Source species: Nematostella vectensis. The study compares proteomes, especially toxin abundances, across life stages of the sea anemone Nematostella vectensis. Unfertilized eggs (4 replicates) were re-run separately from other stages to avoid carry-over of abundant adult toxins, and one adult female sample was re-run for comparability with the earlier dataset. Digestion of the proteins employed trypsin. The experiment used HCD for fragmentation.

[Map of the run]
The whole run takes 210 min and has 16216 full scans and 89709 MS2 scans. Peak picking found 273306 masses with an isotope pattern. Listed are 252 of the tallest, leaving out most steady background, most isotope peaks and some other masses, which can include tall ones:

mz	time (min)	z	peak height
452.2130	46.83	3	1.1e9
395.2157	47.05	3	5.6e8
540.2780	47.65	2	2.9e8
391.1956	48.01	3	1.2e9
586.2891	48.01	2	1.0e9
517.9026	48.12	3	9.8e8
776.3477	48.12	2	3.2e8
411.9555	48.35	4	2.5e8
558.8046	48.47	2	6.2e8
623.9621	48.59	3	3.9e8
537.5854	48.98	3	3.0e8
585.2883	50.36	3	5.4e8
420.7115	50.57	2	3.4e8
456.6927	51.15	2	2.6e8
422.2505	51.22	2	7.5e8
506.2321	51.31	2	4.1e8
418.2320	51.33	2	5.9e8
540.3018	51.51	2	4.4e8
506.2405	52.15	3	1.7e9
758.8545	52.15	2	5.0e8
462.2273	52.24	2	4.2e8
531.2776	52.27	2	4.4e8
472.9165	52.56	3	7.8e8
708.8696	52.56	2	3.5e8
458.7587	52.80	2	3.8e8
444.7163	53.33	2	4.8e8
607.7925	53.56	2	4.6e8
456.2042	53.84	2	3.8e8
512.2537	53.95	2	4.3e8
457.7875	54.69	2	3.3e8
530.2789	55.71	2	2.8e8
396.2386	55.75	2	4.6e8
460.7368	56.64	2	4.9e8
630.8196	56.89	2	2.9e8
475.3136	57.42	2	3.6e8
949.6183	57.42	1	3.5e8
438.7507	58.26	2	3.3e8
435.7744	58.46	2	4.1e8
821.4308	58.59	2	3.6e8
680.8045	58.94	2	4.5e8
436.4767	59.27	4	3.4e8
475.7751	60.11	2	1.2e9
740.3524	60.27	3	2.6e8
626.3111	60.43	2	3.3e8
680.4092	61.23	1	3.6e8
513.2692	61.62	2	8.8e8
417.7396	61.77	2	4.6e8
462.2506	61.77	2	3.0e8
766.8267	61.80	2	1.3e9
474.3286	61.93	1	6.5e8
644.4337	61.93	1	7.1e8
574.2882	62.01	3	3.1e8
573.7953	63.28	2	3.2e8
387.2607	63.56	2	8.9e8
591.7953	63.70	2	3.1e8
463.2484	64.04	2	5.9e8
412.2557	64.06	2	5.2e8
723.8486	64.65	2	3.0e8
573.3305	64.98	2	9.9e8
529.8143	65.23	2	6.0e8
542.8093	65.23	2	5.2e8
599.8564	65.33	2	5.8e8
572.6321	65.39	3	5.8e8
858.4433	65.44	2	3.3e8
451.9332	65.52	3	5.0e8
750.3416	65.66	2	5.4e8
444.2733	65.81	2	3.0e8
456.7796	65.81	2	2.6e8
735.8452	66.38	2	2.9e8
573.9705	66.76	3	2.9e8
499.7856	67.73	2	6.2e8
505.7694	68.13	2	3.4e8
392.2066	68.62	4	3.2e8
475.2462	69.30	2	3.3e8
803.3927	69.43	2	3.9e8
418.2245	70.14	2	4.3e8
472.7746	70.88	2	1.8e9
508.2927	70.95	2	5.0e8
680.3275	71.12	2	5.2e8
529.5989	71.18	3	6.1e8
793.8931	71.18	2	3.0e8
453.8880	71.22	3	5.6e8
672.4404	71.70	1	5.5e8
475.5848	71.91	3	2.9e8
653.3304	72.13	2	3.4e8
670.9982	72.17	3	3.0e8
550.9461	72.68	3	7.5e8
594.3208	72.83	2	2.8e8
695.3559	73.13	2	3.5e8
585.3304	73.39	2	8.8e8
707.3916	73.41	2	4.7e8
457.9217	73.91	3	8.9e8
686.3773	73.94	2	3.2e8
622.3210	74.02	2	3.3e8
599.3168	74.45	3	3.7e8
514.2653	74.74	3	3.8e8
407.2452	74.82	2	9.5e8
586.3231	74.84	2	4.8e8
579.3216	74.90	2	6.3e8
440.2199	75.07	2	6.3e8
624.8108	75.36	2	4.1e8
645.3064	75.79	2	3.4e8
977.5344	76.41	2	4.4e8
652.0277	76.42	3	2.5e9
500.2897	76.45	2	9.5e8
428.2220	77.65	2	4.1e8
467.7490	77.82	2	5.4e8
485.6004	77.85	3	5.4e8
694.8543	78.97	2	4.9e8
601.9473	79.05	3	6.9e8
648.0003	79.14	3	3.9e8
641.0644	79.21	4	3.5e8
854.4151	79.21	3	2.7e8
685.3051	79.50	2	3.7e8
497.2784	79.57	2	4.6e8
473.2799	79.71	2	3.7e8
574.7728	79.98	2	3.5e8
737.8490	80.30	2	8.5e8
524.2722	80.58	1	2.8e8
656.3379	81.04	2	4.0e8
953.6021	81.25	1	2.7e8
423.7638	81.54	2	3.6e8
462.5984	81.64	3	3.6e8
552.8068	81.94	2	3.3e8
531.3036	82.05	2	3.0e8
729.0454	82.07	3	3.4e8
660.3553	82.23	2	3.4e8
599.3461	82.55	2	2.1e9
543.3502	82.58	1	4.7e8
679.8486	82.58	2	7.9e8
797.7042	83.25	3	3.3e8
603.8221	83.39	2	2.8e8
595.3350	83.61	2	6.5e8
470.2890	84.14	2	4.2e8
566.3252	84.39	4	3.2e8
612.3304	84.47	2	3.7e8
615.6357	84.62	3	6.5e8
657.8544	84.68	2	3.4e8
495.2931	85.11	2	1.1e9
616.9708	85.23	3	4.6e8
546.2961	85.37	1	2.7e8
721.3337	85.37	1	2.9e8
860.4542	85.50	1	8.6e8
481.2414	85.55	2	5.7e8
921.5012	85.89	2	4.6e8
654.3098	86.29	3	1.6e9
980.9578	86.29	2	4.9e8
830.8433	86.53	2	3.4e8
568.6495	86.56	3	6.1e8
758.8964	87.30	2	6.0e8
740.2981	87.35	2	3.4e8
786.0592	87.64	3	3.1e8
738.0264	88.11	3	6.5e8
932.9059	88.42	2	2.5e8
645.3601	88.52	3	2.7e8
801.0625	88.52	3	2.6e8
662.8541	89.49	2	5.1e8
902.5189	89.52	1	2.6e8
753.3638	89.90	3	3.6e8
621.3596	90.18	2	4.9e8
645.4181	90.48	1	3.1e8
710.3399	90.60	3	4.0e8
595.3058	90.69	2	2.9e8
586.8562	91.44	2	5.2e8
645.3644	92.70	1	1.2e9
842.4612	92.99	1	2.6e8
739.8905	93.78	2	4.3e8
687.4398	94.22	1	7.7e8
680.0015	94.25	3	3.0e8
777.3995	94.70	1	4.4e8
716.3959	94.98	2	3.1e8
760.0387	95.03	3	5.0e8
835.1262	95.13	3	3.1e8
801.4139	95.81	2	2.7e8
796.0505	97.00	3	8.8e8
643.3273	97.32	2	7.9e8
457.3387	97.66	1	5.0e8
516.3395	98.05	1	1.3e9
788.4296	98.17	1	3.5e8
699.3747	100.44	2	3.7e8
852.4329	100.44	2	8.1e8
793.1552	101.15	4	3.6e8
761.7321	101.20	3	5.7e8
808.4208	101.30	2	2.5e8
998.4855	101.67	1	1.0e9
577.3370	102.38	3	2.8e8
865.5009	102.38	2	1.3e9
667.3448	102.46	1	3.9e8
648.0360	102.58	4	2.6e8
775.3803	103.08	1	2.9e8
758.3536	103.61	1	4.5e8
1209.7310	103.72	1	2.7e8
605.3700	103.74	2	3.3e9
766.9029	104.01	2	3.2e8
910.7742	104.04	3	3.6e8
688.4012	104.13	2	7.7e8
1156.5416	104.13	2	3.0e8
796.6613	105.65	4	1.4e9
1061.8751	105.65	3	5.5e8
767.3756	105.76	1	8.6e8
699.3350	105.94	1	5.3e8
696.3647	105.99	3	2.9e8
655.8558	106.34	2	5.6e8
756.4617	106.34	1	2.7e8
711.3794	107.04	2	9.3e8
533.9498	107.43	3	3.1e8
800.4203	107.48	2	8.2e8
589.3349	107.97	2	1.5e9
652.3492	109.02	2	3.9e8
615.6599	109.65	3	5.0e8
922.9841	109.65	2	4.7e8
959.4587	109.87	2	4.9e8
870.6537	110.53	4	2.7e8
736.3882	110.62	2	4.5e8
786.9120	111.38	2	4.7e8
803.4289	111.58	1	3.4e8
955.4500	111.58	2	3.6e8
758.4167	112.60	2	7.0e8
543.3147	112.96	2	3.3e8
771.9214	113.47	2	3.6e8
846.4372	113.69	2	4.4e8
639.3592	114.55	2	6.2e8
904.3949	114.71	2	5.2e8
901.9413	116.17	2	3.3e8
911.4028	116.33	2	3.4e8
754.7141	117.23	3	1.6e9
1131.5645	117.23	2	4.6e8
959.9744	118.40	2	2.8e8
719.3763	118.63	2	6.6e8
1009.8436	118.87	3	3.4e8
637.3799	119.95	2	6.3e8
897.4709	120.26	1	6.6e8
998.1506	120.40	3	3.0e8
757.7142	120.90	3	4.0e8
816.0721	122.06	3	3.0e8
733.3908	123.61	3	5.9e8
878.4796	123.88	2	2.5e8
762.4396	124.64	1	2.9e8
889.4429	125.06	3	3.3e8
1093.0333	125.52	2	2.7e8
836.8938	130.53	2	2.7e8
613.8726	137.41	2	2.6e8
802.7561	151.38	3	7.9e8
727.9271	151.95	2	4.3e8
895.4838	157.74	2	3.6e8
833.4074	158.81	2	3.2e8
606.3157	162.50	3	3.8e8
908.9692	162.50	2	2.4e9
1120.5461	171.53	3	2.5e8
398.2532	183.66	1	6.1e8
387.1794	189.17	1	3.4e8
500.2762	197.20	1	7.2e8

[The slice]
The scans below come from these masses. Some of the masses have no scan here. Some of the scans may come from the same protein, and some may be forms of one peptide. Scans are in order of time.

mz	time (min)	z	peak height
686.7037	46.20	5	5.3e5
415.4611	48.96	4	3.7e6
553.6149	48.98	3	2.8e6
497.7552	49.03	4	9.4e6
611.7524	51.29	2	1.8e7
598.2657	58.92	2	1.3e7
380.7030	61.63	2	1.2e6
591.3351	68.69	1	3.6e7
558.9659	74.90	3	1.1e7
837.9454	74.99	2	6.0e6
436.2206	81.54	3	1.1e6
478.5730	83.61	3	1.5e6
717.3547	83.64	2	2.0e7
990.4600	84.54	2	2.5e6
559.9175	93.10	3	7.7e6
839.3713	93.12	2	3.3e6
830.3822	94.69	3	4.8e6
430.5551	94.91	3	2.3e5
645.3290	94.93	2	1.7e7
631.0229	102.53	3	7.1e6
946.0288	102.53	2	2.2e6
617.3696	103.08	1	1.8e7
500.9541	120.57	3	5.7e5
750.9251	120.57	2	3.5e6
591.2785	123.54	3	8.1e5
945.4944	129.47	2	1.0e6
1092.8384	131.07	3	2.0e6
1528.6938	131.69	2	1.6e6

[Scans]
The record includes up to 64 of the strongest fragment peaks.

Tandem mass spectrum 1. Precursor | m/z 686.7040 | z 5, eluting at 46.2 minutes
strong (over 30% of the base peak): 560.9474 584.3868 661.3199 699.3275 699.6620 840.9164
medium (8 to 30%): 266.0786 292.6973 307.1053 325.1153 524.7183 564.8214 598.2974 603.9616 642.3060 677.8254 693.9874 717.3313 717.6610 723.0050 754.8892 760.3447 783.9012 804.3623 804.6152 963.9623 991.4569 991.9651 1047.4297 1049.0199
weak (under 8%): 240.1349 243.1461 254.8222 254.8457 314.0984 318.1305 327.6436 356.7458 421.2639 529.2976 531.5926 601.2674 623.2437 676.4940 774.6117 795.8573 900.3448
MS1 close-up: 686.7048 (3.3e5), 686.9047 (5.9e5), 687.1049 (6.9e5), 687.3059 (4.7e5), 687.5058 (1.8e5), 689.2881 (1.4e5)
Ion assignments: y5+ 584.3868, y5++ 292.6973, y6++ +K 356.7458, y7++ +E 421.2639, y9++ +SE 529.2976, y10++ +A 564.8214, y13++ +HNE 754.8892, y15++ +N[Deamidated]G 840.9164, y15+++ 560.9474, y16+++ +E 603.9616, y17+++ +D 642.3060, y18++ +G 991.4569, y18+++ 661.3199, y19+++ +N 699.3275, y20+++ +A 723.0050, b3+ +SET 318.1305, b9+ 1047.4297, b11-H2O++ 623.2437, internal NK 243.1461, y19+++ M+1 699.6620, y18++ M+1 991.9651
Top candidate: SETENKNEDSEANGDEN[Deamidated]GHNEASEEKPALKR 60%; alternatively SETENKNEDSEANGDENGHN[Deamidated]EASEEKPALKR 15%

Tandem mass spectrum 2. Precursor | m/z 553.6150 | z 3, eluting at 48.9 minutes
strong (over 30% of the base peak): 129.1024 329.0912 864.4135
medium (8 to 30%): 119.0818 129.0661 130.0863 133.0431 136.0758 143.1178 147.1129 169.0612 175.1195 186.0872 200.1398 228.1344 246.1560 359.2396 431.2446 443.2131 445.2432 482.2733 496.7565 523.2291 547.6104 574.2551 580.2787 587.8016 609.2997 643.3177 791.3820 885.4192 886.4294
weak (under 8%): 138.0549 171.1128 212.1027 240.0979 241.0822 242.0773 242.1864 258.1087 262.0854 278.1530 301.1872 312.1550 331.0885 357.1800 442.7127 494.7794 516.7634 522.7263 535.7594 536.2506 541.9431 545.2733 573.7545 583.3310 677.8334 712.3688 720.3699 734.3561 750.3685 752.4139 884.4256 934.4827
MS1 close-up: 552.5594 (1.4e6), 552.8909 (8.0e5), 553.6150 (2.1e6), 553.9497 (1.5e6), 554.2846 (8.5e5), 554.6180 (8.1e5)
Ion assignments: y1+ +K 147.1129, y4+ +PTH 482.2733, y6+ +HD 734.3561, y7+ +G 791.3820, y9++ +LQ 516.7634, y11++ +AA 587.8016, b2+ +QE 258.1087, b3+ +V 357.1800, y1-H2O+ 129.1024, y1-NH3+ 130.0863, y5-NH3+ 580.2787, y12-NH3++ 643.3177, b2-H2O+ 240.0979, b2-NH3+ 241.0822, b6-H2O+ 609.2997, precursor-H2O+++ 547.6104
Top candidate: QEVQAALQGHDPTHK 99%

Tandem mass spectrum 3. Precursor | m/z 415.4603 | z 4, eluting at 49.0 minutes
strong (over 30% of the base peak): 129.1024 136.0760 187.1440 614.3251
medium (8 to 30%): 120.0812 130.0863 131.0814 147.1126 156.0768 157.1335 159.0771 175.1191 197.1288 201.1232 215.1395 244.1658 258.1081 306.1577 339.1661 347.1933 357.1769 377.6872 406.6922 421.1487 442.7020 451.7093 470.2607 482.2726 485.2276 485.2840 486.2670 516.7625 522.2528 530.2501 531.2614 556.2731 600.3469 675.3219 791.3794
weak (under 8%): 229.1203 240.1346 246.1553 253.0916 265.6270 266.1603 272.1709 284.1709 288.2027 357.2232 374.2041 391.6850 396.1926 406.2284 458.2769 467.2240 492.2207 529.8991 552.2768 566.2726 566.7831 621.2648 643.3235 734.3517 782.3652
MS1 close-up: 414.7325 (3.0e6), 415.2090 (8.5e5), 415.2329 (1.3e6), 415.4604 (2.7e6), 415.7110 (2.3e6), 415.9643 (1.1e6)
The same neutral mass as scan 2, at another charge and at about the same time. Recurring here: scan 2's b2+, b3+, y1+, y4+, y6+, y7+ and y9++.
Ion assignments: y1+ +K 147.1126, y2+ +H 284.1709, y4+ +PT 482.2726, y6+ +HD 734.3517, y7+ +G 791.3794, y7++ 396.1926, y9++ +LQ 516.7625, y10++ +A 552.2768, b2+ +QE 258.1081, b3+ +V 357.1769, b4+ +Q 485.2276, b5+ +A 556.2731, y1-H2O+ 129.1024, y1-NH3+ 130.0863, y2-H2O+ 266.1603, y8-NH3++ 451.7093, y12-NH3++ 643.3235, b3-H2O+ 339.1661, b4-H2O+ 467.2240
Top candidate: QEVQAALQGHDPTHK 99%

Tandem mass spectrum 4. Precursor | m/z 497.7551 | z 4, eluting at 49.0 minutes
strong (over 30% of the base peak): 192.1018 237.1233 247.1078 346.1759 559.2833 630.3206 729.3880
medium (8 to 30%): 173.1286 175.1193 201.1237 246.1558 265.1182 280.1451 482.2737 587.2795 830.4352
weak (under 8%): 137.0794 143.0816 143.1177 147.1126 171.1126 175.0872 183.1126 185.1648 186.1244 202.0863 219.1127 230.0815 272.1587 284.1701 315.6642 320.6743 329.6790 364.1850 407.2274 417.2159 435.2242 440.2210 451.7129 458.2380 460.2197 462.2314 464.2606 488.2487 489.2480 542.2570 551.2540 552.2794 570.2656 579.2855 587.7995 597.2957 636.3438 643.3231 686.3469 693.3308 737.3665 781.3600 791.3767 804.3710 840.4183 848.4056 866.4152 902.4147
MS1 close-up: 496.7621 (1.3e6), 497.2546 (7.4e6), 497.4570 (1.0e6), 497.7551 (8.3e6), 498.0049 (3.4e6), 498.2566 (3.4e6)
Against scan 2, this peptide measures about 329.17 Da heavier. Shared peaks include that scan's y1+, y4+, y7+ and y11++. Shifted by that mass: scan 2's b2+ to 587.2795 (b6+ here), b3+ to 686.3469 (b7+ here).
Ion assignments: y1+ +K 147.1126, y2+ +H 284.1701, y4+ +PT 482.2737, y5+ +D 597.2957, y7+ +GH 791.3767, y8++ +Q 460.2197, y10++ +AL 552.2794, y11++ +A 587.7995, b5+ 458.2380, b6+ +E 587.2795, b7+ +V 686.3469, y4-H2O+ 464.2606, y5-H2O+ 579.2855, y8-NH3+ 902.4147, y8-NH3++ 451.7129, y12-NH3++ 643.3231, b5-H2O+ 440.2210, a6+ 559.2833
Top candidate: SGGKQEVQAALQGHDPTHK 90%

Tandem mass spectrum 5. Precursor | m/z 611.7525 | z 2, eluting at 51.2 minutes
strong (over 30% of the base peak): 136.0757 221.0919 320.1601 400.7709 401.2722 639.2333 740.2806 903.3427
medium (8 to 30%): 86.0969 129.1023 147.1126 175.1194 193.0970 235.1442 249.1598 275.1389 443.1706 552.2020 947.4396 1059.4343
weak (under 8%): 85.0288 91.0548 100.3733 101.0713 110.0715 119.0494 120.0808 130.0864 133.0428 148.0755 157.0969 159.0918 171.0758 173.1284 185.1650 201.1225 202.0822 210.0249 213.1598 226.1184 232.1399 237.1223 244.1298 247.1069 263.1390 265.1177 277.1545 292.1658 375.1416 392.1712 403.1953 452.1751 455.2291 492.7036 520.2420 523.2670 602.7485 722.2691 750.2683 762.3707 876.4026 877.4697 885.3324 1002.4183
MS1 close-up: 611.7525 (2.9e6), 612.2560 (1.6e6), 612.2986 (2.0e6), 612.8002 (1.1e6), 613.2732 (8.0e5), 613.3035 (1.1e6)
Ion assignments: y1+ +R 175.1194, y2+ +G 232.1399, y3+ +C[Carbamidomethyl] 392.1712, y4+ +C[Carbamidomethyl] 552.2020, y5+ +S 639.2333, y6+ +T 740.2806, y7+ +Y 903.3427, y7++ 452.1751, y8+ +V 1002.4183, y9+ +G 1059.4343, b2+ +YG 221.0919, b3+ +V 320.1601, y3-NH3+ 375.1416, y6-H2O+ 722.2691, y7-H2O+ 885.3324, y7-H2O++ 443.1706, y8-H2O++ 492.7036, a2+ 193.0970, a3+ 292.1658, precursor-H2O++ 602.7485, internal GV-CO 129.1023, internal GV 157.0969, internal VY-CO 235.1442, internal YT-CO 237.1223, internal YT-H2O 247.1069, internal VY 263.1390, internal YT 265.1177, imm C(cam) 133.0428, imm Y 136.0757
Top candidate: YGVYTSC[Carbamidomethyl]C[Carbamidomethyl]GR 99%

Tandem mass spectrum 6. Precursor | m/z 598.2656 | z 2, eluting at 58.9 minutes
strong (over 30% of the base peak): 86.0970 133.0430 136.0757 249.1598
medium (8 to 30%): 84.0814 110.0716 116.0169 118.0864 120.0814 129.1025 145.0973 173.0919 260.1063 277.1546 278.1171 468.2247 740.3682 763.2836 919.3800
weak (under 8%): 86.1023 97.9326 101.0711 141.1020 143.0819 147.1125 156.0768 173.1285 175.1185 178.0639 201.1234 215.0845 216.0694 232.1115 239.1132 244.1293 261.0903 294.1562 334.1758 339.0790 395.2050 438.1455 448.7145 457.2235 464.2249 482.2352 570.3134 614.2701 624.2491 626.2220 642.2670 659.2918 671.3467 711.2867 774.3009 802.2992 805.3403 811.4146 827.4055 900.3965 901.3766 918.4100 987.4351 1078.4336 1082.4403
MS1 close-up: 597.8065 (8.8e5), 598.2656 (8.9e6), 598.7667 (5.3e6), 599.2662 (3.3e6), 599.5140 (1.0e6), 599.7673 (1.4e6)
Ion assignments: y1+ +V 118.0864, y2+ +C[Carbamidomethyl] 278.1171, y3+ +C[Carbamidomethyl] 438.1455, y5+ +TS 626.2220, y6+ +H 763.2836, y8+ +GV 919.3800, y9+ +Y 1082.4403, b2+ +LY 277.1546, b3+ +G 334.1758, b5+ +VH 570.3134, b6+ +T 671.3467, b8+ +SC[Carbamidomethyl] 918.4100, b9+ +C[Carbamidomethyl] 1078.4336, y2-H2O+ 260.1063, y8-H2O+ 901.3766, b7-H2O+ 740.3682, b8-H2O+ 900.3965, a2+ 249.1598, internal HT 239.1132, internal GVH 294.1562, internal GVHT 395.2050, imm L/I 86.0970, imm H 110.0716, imm C(cam) 133.0430, imm Y 136.0757
Top candidate: LYGVHTSC[Carbamidomethyl]C[Carbamidomethyl]V 99%

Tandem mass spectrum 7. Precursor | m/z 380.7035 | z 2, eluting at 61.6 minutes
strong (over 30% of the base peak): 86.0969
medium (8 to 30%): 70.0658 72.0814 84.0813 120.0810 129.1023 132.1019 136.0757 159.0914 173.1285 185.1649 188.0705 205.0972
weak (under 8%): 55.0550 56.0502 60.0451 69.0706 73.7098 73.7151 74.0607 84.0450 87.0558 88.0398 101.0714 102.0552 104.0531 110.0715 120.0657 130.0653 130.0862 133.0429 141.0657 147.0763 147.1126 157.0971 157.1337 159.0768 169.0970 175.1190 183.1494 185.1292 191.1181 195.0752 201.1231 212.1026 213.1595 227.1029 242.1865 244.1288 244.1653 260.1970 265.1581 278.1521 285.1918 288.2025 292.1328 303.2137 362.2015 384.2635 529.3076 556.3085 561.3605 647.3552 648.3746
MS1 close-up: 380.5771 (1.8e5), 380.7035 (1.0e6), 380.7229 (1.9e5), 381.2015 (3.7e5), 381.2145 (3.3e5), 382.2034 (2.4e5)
Ion assignments: no ion series assigned
Top candidate: no confident match

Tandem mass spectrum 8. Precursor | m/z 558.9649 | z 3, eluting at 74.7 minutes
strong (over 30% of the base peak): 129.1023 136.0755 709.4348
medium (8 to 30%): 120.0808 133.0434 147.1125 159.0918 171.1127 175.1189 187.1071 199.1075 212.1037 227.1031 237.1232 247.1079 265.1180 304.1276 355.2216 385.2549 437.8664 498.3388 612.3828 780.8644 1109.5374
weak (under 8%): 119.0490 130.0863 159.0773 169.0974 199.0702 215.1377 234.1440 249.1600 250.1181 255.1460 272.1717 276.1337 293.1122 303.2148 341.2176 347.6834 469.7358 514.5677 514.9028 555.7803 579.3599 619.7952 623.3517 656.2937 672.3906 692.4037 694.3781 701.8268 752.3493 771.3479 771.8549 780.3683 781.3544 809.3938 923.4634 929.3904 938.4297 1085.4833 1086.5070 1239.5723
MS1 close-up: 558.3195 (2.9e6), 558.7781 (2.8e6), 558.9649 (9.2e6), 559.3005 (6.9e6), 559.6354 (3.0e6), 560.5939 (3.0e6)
Ion assignments: y1+ +R 175.1189, y2+ +P 272.1717, y3+ +L 385.2549, y4+ +I 498.3388, y5+ +N 612.3828, y6+ +P 709.4348, y6++ 355.2216, y2-NH3+ 255.1460, y6-NH3+ 692.4037, internal NIL 341.2176, imm C(cam) 133.0434, imm Y 136.0755
Top candidate: LKQIC[Carbamidomethyl]C[Carbamidomethyl]YPNILPR 99%

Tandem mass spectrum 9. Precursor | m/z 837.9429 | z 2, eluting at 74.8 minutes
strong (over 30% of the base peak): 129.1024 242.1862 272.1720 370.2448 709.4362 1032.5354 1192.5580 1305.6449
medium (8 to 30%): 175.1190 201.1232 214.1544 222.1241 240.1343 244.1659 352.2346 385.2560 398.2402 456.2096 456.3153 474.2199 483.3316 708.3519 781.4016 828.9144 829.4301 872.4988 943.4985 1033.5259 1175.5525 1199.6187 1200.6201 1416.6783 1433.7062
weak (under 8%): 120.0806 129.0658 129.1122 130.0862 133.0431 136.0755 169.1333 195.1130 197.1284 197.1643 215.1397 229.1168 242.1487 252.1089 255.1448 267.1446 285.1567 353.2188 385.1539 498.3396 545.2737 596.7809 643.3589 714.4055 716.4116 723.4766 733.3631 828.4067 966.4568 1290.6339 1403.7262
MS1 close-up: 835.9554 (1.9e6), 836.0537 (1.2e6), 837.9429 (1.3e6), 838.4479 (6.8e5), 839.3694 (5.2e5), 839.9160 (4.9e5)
Same neutral mass as scan 8, at another charge and at about the same time. Recurring here: that scan's y1+, y2+, y3+, y4+ and y6+.
Ion assignments: y1+ +R 175.1190, y2+ +P 272.1720, y3+ +L 385.2560, y4+ +I 498.3396, y6+ +PN 709.4362, y7+ +Y 872.4988, y8+ +C[Carbamidomethyl] 1032.5354, y9+ +C[Carbamidomethyl] 1192.5580, y9++ 596.7809, y10+ +I 1305.6449, y11+ +Q 1433.7062, y12++ +K 781.4016, b2+ +LK 242.1862, b3+ +Q 370.2448, b4+ +I 483.3316, b5+ +C[Carbamidomethyl] 643.3589, b7+ +C[Carbamidomethyl]Y 966.4568, b10+ +PNI 1290.6339, b11+ +L 1403.7262, y2-NH3+ 255.1448, y11-NH3+ 1416.6783, b3-H2O+ 352.2346, b3-NH3+ 353.2188, precursor-NH3++ 829.4301, internal QI-CO 214.1544, internal QI 242.1487, imm R 129.1122, imm C(cam) 133.0431, imm Y 136.0755
Top candidate: LKQIC[Carbamidomethyl]C[Carbamidomethyl]YPNILPR 99%

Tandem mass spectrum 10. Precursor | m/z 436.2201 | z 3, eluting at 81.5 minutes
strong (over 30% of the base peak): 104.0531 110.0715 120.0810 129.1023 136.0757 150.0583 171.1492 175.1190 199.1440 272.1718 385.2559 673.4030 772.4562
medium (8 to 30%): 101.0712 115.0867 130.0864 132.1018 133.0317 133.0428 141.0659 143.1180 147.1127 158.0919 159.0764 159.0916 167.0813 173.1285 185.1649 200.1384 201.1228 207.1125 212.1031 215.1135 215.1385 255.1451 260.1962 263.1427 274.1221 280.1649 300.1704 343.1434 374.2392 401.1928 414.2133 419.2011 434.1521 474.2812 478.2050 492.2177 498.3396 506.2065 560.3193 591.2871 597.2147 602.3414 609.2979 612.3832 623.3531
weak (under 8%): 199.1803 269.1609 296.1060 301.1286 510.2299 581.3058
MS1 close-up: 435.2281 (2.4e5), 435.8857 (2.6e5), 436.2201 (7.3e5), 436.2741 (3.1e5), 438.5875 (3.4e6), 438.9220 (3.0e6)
Ion assignments: y1+ +R 175.1190, y2+ +P 272.1718, y3+ +L 385.2559, y4+ +I 498.3396, y5+ +N 612.3832, b2+ +IC[Carbamidomethyl] 274.1221, b3+ +C[Carbamidomethyl] 434.1521, b4+ +Y 597.2147, y1-NH3+ 158.0919, y2-NH3+ 255.1451, imm C(cam) 133.0428, imm Y 136.0757
Top candidate: IC[Carbamidomethyl]C[Carbamidomethyl]YPNILPR selected as M+1 99%

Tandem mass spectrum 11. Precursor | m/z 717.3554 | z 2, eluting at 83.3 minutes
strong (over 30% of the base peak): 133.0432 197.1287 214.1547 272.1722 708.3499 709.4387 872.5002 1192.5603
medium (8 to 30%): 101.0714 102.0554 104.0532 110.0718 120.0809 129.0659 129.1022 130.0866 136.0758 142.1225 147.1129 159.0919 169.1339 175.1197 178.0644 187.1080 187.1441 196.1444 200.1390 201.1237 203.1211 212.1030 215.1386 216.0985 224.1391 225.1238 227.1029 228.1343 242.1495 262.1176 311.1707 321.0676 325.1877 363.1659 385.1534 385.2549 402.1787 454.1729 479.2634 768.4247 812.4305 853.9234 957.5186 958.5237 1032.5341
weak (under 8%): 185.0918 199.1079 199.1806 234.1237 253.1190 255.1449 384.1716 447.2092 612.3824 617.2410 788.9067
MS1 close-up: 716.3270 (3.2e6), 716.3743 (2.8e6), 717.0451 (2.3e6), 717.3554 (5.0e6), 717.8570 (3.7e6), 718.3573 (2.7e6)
Relative to scan 9, the neutral mass is about 241.17 Da lighter. Shared peaks include scan 9's y1+, y2+, y3+, y6+, y7+, y8+ and y9+. Shifted by that mass: scan 9's b4+ to 242.1495 (b2+ here), b5+ to 402.1787 (b3+ here).
Ion assignments: y1+ +R 175.1197, y2+ +P 272.1722, y3+ +L 385.2549, y5+ +NI 612.3824, y6+ +P 709.4387, y7+ +Y 872.5002, y8+ +C[Carbamidomethyl] 1032.5341, y9+ +C[Carbamidomethyl] 1192.5603, b2+ +QI 242.1495, b3+ +C[Carbamidomethyl] 402.1787, y2-NH3+ 255.1449, b2-H2O+ 224.1391, b2-NH3+ 225.1238, b3-H2O+ 384.1716, b3-NH3+ 385.1534, a1+ 101.0714, a2+ 214.1547, precursor-H2O++ 708.3499, internal NI-CO 200.1390, internal PN 212.1030, internal NI 228.1343, internal C[Carbamidomethyl]C[Carbamidomethyl] 321.0676, internal PNI 325.1877, imm C(cam) 133.0432, imm Y 136.0758
Top candidate: QIC[Carbamidomethyl]C[Carbamidomethyl]YPNILPR 99%

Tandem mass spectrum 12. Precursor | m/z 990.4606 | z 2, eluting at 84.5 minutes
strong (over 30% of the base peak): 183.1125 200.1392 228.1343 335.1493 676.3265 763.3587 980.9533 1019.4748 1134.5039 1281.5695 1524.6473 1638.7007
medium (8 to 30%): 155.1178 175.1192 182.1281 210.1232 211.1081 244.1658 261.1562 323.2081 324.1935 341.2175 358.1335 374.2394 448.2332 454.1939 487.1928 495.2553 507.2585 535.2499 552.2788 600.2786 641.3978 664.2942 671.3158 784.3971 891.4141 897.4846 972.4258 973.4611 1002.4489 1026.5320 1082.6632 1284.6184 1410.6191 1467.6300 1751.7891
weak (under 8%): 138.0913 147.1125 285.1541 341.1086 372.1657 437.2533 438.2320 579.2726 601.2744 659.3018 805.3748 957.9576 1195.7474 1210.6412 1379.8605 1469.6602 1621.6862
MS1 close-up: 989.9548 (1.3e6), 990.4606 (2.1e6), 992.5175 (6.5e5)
Ion assignments: y1+ +R 175.1192, y2+ +C[Carbamidomethyl] 335.1493, y3+ +L 448.2332, y4+ +M 579.2726, y5+ +P 676.3265, y6+ +S 763.3587, y7+ +Q 891.4141, y8+ +Q 1019.4748, y9+ +D 1134.5039, y10+ +F 1281.5695, y11+ +E 1410.6191, y12+ +G 1467.6300, y13+ +G 1524.6473, y14+ +N 1638.7007, y15+ +L 1751.7891, b2+ +QV 228.1343, b3+ +L 341.2175, y5-NH3+ 659.3018, y8-NH3+ 1002.4489, y14-NH3+ 1621.6862, b2-H2O+ 210.1232, b2-NH3+ 211.1081, b3-H2O+ 323.2081, b3-NH3+ 324.1935, b4-H2O+ 437.2533, b4-NH3+ 438.2320, b5-NH3+ 495.2553, b6-NH3+ 552.2788, a2+ 200.1392, precursor-H2O++ 980.9533, internal LNG 285.1541, internal NGGE 358.1335
Top candidate: QVLNGGEFDQQSPMLC[Carbamidomethyl]R selected as M+1 99%

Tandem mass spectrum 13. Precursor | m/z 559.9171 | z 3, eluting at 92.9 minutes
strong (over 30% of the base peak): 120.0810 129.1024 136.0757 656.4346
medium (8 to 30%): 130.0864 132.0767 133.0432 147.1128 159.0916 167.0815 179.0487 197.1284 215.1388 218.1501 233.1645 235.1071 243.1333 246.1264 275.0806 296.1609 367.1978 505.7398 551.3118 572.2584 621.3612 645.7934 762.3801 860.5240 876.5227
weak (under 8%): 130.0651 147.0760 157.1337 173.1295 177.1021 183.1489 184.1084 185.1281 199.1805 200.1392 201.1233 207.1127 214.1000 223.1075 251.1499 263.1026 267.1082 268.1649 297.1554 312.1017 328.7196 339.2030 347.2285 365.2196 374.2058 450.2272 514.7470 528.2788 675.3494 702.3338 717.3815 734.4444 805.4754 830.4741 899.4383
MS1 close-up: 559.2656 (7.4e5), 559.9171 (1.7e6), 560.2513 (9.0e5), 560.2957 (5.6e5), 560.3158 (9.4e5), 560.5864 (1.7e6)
Ion assignments: y1+ +K 147.1128, y2+ +A 218.1501, y3+ +F 365.2196, y4+ +Y 528.2788, y5+ +F 675.3494, y6+ +S 762.3801, y7+ +H 899.4383, y7++ 450.2272, y8++ +E 514.7470, y9++ +D 572.2584, y10++ +F 645.7934, y11++ +I 702.3338, b2+ +NC[Carbamidomethyl] 275.0806, y1-H2O+ 129.1024, y1-NH3+ 130.0864, y2-H2O+ 200.1392, y2-NH3+ 201.1233, y8-H2O++ 505.7398, internal SF-CO 207.1127, internal SF 235.1071, internal FD 263.1026, internal EH 267.1082, imm F 120.0810, imm C(cam) 133.0432, imm Y 136.0757
Top candidate: NC[Carbamidomethyl]IFDEHSFYFAK 99%

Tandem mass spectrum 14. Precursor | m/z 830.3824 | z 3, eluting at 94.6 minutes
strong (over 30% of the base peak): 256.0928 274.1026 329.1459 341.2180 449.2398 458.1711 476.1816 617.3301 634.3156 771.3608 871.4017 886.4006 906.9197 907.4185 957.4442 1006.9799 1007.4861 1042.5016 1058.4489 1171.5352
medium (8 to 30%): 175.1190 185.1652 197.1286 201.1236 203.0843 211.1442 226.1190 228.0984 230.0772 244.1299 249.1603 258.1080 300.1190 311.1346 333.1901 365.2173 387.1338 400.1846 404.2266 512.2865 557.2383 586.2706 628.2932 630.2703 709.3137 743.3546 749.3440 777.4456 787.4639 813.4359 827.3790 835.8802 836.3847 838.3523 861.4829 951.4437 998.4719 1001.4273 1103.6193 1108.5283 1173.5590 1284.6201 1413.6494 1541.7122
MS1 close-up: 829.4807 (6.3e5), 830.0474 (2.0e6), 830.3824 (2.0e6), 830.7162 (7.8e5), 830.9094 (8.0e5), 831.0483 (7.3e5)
Ion assignments: y1+ +R 175.1190, y3+ +GT 333.1901, y4+ +A 404.2266, y6+ +TE 634.3156, y7+ +D 749.3440, y8+ +H 886.4006, y9+ +D 1001.4273, y10+ +G 1058.4489, y11+ +L 1171.5352, y11++ 586.2706, y12+ +I 1284.6201, y13+ +E 1413.6494, y15+ +GA 1541.7122, y15++ 771.3608, y16++ +E 835.8802, y17++ +A 871.4017, y18++ +A 906.9197, y19++ +T 957.4442, y20++ +V 1006.9799, y21++ +A 1042.5016, b3+ +DGT 274.1026, b5+ +MA 476.1816, y16-NH3++ 827.3790, y20-NH3++ 998.4719, b3-H2O+ 256.0928, b4-H2O+ 387.1338, b5-H2O+ 458.1711, b6-H2O+ 557.2383, internal VT 201.1236, internal MA 203.0843, internal TAA-H2O 226.1190, internal TAA 244.1299, internal AEG 258.1080, internal AAEG 329.1459, y16++ M+1 836.3847, y18++ M+1 907.4185, y20++ M+1 1007.4861
Top candidate: DGTMAVTAAEGAEILGDHDTEAGTR selected as M+1 99%

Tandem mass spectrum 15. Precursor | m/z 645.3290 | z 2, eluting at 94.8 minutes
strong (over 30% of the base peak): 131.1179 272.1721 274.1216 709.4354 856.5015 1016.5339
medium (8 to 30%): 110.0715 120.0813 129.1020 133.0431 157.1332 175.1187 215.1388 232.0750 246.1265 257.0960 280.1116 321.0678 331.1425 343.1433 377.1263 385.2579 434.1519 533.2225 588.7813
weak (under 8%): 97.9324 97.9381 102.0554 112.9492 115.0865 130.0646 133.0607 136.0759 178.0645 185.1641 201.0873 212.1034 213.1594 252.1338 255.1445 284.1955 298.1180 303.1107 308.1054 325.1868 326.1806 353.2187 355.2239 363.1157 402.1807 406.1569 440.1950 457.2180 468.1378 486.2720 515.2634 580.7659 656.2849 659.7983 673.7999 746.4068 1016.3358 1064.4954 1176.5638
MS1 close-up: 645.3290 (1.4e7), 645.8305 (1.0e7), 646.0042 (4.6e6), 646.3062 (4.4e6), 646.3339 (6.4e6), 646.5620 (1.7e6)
Ion assignments: y1+ +R 175.1187, y2+ +P 272.1721, y3+ +L 385.2579, y6+ +PNI 709.4354, y6++ 355.2239, y7+ +F 856.5015, y8+ +C[Carbamidomethyl] 1016.5339, y9+ +C[Carbamidomethyl] 1176.5638, y9++ 588.7813, b2+ +IC[Carbamidomethyl] 274.1216, b3+ +C[Carbamidomethyl] 434.1519, y2-NH3+ 255.1445, a2+ 246.1265, a3+ 406.1569, internal PN 212.1034, internal C[Carbamidomethyl]F-CO 280.1116, internal C[Carbamidomethyl]F 308.1054, internal C[Carbamidomethyl]C[Carbamidomethyl] 321.0678, internal PNI 325.1868, internal C[Carbamidomethyl]C[Carbamidomethyl]F 468.1378, imm F 120.0813, imm C(cam) 133.0431
Top candidate: IC[Carbamidomethyl]C[Carbamidomethyl]FPNILPR 99%

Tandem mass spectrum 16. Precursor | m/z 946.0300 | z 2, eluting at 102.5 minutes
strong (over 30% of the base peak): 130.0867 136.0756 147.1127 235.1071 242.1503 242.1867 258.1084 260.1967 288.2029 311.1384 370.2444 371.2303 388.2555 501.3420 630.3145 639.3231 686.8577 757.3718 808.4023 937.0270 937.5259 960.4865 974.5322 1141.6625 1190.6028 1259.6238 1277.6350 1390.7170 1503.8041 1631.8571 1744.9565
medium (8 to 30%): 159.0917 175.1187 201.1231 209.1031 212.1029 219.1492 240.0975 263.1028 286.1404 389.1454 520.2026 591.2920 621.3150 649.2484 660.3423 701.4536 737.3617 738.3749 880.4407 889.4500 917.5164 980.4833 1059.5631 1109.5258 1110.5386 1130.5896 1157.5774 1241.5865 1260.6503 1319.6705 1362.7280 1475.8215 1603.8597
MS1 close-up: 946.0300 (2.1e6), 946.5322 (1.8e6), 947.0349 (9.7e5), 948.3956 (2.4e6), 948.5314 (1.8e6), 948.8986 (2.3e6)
Ion assignments: y1+ +K 147.1127, y2+ +L 260.1967, y3+ +Q 388.2555, y4+ +L 501.3420, y6+ +SI 701.4536, b8+ 974.5322, b10+ +SE 1190.6028, b11+ +S 1277.6350, b11++ 639.3231, b12+ +I 1390.7170, b13+ +L 1503.8041, b14+ +Q 1631.8571, b15+ +L 1744.9565, y1-NH3+ 130.0867, y2-H2O+ 242.1867, y3-H2O+ 370.2444, y3-NH3+ 371.2303, b11-H2O+ 1259.6238, b11-H2O++ 630.3145, b12-H2O++ 686.8577, a2+ 219.1492, a12+ 1362.7280, a14+ 1603.8597, precursor-H2O++ 937.0270, precursor-NH3++ 937.5259, internal TV 201.1231, internal LQ 242.1503
Top candidate: VFTVLREESESILQLK 90%

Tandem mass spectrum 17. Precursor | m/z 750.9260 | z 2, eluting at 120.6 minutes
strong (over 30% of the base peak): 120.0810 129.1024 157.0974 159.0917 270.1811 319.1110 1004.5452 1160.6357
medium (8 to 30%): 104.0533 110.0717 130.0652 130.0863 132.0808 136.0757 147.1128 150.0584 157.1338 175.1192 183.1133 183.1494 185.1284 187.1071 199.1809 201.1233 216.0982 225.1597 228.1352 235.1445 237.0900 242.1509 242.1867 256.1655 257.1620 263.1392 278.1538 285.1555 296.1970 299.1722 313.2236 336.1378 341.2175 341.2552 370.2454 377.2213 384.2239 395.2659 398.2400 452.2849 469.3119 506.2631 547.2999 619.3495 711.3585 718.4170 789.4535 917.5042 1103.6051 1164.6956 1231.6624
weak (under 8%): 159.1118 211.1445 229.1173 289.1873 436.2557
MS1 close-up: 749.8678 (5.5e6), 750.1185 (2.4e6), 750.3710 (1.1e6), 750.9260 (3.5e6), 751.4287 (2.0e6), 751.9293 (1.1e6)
Ion assignments: y1+ +K 147.1128, y2+ +M 278.1538, y3+ +V 377.2213, y4+ +E 506.2631, y5+ +I 619.3495, y6+ +V 718.4170, y7+ +A 789.4535, y8+ +Q 917.5042, y9+ +S 1004.5452, y10+ +V 1103.6051, y11+ +G 1160.6357, y12+ +A 1231.6624, b2+ +GV 157.0974, b3+ +L 270.1811, b4+ +A 341.2175, b5+ +G 398.2400, y1-NH3+ 130.0863, a2+ 129.1024, a3+ 242.1867, a4+ 313.2236, a5+ 370.2454, internal LA-CO 157.1338, internal VS-CO 159.1118, internal LA 185.1284, internal VS 187.1071, internal EV-CO 201.1233, internal SQ 216.0982, internal AGV 228.1352, internal EV 229.1173, internal LAG 242.1509, internal QAV 299.1722, imm M 104.0533
Top candidate: GVLAGVSQAVIEVMK 99%

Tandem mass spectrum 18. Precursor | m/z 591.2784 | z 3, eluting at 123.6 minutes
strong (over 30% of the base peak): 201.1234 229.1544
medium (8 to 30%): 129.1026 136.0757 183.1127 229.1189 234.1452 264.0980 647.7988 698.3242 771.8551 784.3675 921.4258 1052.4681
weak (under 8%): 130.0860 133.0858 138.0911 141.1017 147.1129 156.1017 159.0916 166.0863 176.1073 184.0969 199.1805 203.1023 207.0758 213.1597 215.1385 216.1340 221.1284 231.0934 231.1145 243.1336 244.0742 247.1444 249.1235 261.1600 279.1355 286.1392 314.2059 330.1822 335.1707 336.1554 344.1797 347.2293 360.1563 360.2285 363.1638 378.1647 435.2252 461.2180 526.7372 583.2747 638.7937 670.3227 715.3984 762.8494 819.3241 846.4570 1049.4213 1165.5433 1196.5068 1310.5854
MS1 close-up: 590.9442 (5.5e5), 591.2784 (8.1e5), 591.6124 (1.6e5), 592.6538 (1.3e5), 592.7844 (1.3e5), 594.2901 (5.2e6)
Ion assignments: y1+ +K 147.1129, y2+ +S 234.1452, y3+ +L 347.2293, y5+ +C[Carbamidomethyl]Y 670.3227, y6+ +N 784.3675, y7+ +H 921.4258, y7++ 461.2180, y8+ +M 1052.4681, y8++ 526.7372, y9+ +L 1165.5433, y9++ 583.2747, y10++ +E 647.7988, y11++ +T 698.3242, y12++ +F 771.8551, b2+ +DL 229.1189, y1-H2O+ 129.1026, y1-NH3+ 130.0860, y2-H2O+ 216.1340, y10-H2O++ 638.7937, y12-H2O++ 762.8494, a2+ 201.1234, internal EL-CO 215.1385, internal FT-CO 221.1284, internal FT-H2O 231.1145, internal EL 243.1336, internal FT 249.1235, internal LF 261.1600, internal TEL 344.1797, internal FTE-H2O 360.1563, internal FTE 378.1647, imm Y 136.0757
Top candidate: DLFTELMHNC[Carbamidomethyl]YLSK selected as M+1 99%

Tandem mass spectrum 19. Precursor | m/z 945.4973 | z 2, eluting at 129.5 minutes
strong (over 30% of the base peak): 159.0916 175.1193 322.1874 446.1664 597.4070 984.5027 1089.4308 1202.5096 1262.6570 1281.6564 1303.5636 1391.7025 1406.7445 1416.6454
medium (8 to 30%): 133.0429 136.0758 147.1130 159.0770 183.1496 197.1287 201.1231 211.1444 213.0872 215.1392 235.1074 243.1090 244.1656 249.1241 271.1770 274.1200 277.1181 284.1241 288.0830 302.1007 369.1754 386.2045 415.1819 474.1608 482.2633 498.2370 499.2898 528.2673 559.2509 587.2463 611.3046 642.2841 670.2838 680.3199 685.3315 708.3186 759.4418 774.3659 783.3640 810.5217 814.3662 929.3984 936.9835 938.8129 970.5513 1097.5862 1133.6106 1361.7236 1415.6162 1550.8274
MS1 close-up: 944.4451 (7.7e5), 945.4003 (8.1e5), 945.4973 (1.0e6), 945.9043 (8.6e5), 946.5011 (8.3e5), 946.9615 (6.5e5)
Ion assignments: y1+ +R 175.1193, y5+ 597.4070, y8+ +GGV 810.5217, y9+ +C[Carbamidomethyl] 970.5513, y10+ +Y 1133.6106, y11+ +E 1262.6570, y12+ +V 1361.7236, b3+ +DAD 302.1007, b4+ +L 415.1819, b5+ +L 528.2673, y2-NH3+ 271.1770, a2+ 159.0770, imm C(cam) 133.0429, imm Y 136.0758
Top candidate: DADLLVEYC[Carbamidomethyl]GGVPLVLR selected as M+1 99%

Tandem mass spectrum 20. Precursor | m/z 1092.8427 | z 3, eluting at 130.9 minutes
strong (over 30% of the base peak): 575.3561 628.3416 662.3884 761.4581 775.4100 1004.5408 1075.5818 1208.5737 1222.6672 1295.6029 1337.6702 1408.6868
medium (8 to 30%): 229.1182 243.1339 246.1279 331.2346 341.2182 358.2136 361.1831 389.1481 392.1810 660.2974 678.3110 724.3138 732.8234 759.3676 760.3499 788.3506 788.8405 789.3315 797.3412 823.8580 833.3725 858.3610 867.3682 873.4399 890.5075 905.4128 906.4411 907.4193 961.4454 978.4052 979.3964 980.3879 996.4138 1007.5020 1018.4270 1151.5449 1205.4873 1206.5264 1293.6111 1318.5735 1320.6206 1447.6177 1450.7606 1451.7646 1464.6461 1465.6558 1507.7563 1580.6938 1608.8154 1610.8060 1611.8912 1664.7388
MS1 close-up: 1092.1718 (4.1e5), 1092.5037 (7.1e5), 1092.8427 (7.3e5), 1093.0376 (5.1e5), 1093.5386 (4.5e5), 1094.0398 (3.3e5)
Ion assignments: y3+ +LAK 331.2346, y5+ +PF 575.3561, y6+ +S 662.3884, y7+ +V 761.4581, y8+ +E 890.5075, y9+ +N 1004.5408, y10+ +A 1075.5818, y11+ +F 1222.6672, y12+ +D 1337.6702, y13+ +I 1450.7606, y14+ +C[Carbamidomethyl] 1610.8060, b9+ 996.4138, b13+ 1464.6461, b13++ 732.8234, b14++ +E 797.3412, b15+ +A 1664.7388, y17-H2O++ 961.4454, b9-H2O+ 978.4052, b9-NH3+ 979.3964, b11-NH3+ 1205.4873, b12-NH3+ 1318.5735, b13-NH3+ 1447.6177, b13-NH3++ 724.3138, b14-H2O++ 788.3506, b14-NH3++ 788.8405, b15-H2O++ 823.8580, b18-NH3++ 1018.4270, internal ID 229.1182, internal EL 243.1339, internal PFL 358.2136, internal C[Carbamidomethyl]ID 389.1481, y13+ M+1 1451.7646, b13+ M+1 1465.6558
Top candidate: QAMQDAVHDPELEEAC[Carbamidomethyl]IDFANEVSPFLAK selected as M+2 99%

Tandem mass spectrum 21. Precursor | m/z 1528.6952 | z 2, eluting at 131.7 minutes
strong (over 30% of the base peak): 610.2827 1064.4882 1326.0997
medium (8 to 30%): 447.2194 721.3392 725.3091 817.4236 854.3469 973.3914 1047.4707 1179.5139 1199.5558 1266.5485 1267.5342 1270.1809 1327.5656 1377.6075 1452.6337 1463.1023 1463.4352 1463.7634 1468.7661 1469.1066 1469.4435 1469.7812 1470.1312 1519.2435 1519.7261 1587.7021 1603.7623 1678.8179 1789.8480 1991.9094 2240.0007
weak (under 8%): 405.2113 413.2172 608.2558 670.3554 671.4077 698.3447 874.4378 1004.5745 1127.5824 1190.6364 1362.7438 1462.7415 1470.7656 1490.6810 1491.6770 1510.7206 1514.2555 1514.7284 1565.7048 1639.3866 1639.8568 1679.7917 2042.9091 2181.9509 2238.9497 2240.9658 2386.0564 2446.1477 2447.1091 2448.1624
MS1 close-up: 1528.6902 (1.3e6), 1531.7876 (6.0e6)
Ion assignments: y4+ 447.2194, y5+ +Y 610.2827, y6+ +D 725.3091, y7+ +E 854.3469, y9+ +PL 1064.4882, y10+ +D 1179.5139, y11+ +S 1266.5485, y12+ +W 1452.6337, y13+ +L 1565.7048, y14+ +L 1678.8179, y18+ 2181.9509, y19+ +G 2238.9497, y20+ +F 2386.0564, y23++ +PPA 1326.0997, b3+ +FKE 405.2113, b6+ +PPA 670.3554, b7+ +F 817.4236, b8+ +G 874.4378, b12+ 1377.6075, b13+ +L 1490.6810, b14+ +L 1603.7623, b15+ +W 1789.8480, b17+ +SD 1991.9094, b21+ 2446.1477, y9-NH3+ 1047.4707, internal PPAF 413.2172, b13+ M+1 1491.6770
Top candidate: FKEPPAFGPMC[Carbamidomethyl]DLLWSDPLEDYGNEK selected as M+1 99%

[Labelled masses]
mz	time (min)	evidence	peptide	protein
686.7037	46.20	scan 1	SETENKNEDSEANGDEN[Deamidated]GHNEASEEKPALKR (uncertain)	Uncharacterized protein (A7S372), if the peptide is right
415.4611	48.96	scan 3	QEVQAALQGHDPTHK	Serine/threonine-protein phosphatase (A7SJ38)
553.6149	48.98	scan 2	QEVQAALQGHDPTHK	Serine/threonine-protein phosphatase (A7SJ38)
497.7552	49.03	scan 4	SGGKQEVQAALQGHDPTHK	Serine/threonine-protein phosphatase (A7SJ38)
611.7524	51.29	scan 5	YGVYTSC[Carbamidomethyl]C[Carbamidomethyl]GR	Galaxin-like repeats domain-containing protein (A8DV00)
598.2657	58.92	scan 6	LYGVHTSC[Carbamidomethyl]C[Carbamidomethyl]V	Galaxin-like repeats domain-containing protein (A8DV00)
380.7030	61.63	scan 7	unlabelled	-
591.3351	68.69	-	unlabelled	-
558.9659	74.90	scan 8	LKQIC[Carbamidomethyl]C[Carbamidomethyl]YPNILPR	Galaxin-like repeats domain-containing protein (A8DV00)
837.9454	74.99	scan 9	LKQIC[Carbamidomethyl]C[Carbamidomethyl]YPNILPR	Galaxin-like repeats domain-containing protein (A8DV00)
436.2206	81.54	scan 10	IC[Carbamidomethyl]C[Carbamidomethyl]YPNILPR selected as M+1	Galaxin-like repeats domain-containing protein (A8DV00)
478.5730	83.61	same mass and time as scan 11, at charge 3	QIC[Carbamidomethyl]C[Carbamidomethyl]YPNILPR	Galaxin-like repeats domain-containing protein (A8DV00)
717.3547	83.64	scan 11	QIC[Carbamidomethyl]C[Carbamidomethyl]YPNILPR	Galaxin-like repeats domain-containing protein (A8DV00)
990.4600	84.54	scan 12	QVLNGGEFDQQSPMLC[Carbamidomethyl]R selected as M+1	Sulfotransferase domain-containing protein (A7REY6)
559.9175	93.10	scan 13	NC[Carbamidomethyl]IFDEHSFYFAK	Purine nucleoside phosphorylase (A7SJJ1)
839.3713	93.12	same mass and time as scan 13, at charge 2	NC[Carbamidomethyl]IFDEHSFYFAK	Purine nucleoside phosphorylase (A7SJJ1)
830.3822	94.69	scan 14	DGTMAVTAAEGAEILGDHDTEAGTR selected as M+1	Uncharacterized protein (A7S372)
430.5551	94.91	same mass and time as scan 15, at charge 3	IC[Carbamidomethyl]C[Carbamidomethyl]FPNILPR	Galaxin-like repeats domain-containing protein (A8DV00)
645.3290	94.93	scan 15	IC[Carbamidomethyl]C[Carbamidomethyl]FPNILPR	Galaxin-like repeats domain-containing protein (A8DV00)
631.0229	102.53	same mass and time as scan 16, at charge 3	VFTVLREESESILQLK	Serine/threonine-protein phosphatase (A7SJ38)
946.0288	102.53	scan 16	VFTVLREESESILQLK	Serine/threonine-protein phosphatase (A7SJ38)
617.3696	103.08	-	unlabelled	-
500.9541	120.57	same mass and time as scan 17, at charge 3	GVLAGVSQAVIEVMK	Purine nucleoside phosphorylase (A7SJJ1)
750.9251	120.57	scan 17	GVLAGVSQAVIEVMK	Purine nucleoside phosphorylase (A7SJJ1)
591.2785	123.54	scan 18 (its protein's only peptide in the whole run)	DLFTELMHNC[Carbamidomethyl]YLSK selected as M+1	DED domain-containing protein (A7SNU7) (rests on one peptide)
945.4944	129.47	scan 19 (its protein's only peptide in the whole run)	DADLLVEYC[Carbamidomethyl]GGVPLVLR selected as M+1	DED domain-containing protein (A7SNU7) (rests on one peptide)
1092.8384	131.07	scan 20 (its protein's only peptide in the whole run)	QAMQDAVHDPELEEAC[Carbamidomethyl]IDFANEVSPFLAK selected as M+2	DED domain-containing protein (A7SNU7) (rests on one peptide)
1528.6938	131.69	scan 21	FKEPPAFGPMC[Carbamidomethyl]DLLWSDPLEDYGNEK selected as M+1	Serine/threonine-protein phosphatase (A7SJ38)

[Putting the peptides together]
- Scans 2, 3, 4, 16 and 21: 4 peptides of Serine/threonine-protein phosphatase (NEMVEDRAFT_v1g245588, A7SJ38). These scans cover residues 196-221, 387-402 and 416-434 of its 461 residues.
- Scans 5, 6, 8, 9, 10, 11 and 15: 6 peptides of Galaxin-like repeats domain-containing protein (NEMVEDRAFT_v1g153189, A8DV00). These scans cover residues 14-23, 25-34, 72-81, 127-139 and 198-207 of its 294 residues.
- Scans 13 and 17: 2 peptides of Purine nucleoside phosphorylase (NEMVEDRAFT_v1g120633, A7SJJ1). These scans cover residues 59-71 and 130-144 of its 263 residues.
- Scans 18, 19 and 20: 3 peptides of DED domain-containing protein (NEMVEDRAFT_v1g215101, A7SNU7). These scans cover residues 48-61, 282-298 and 473-501 of its 786 residues.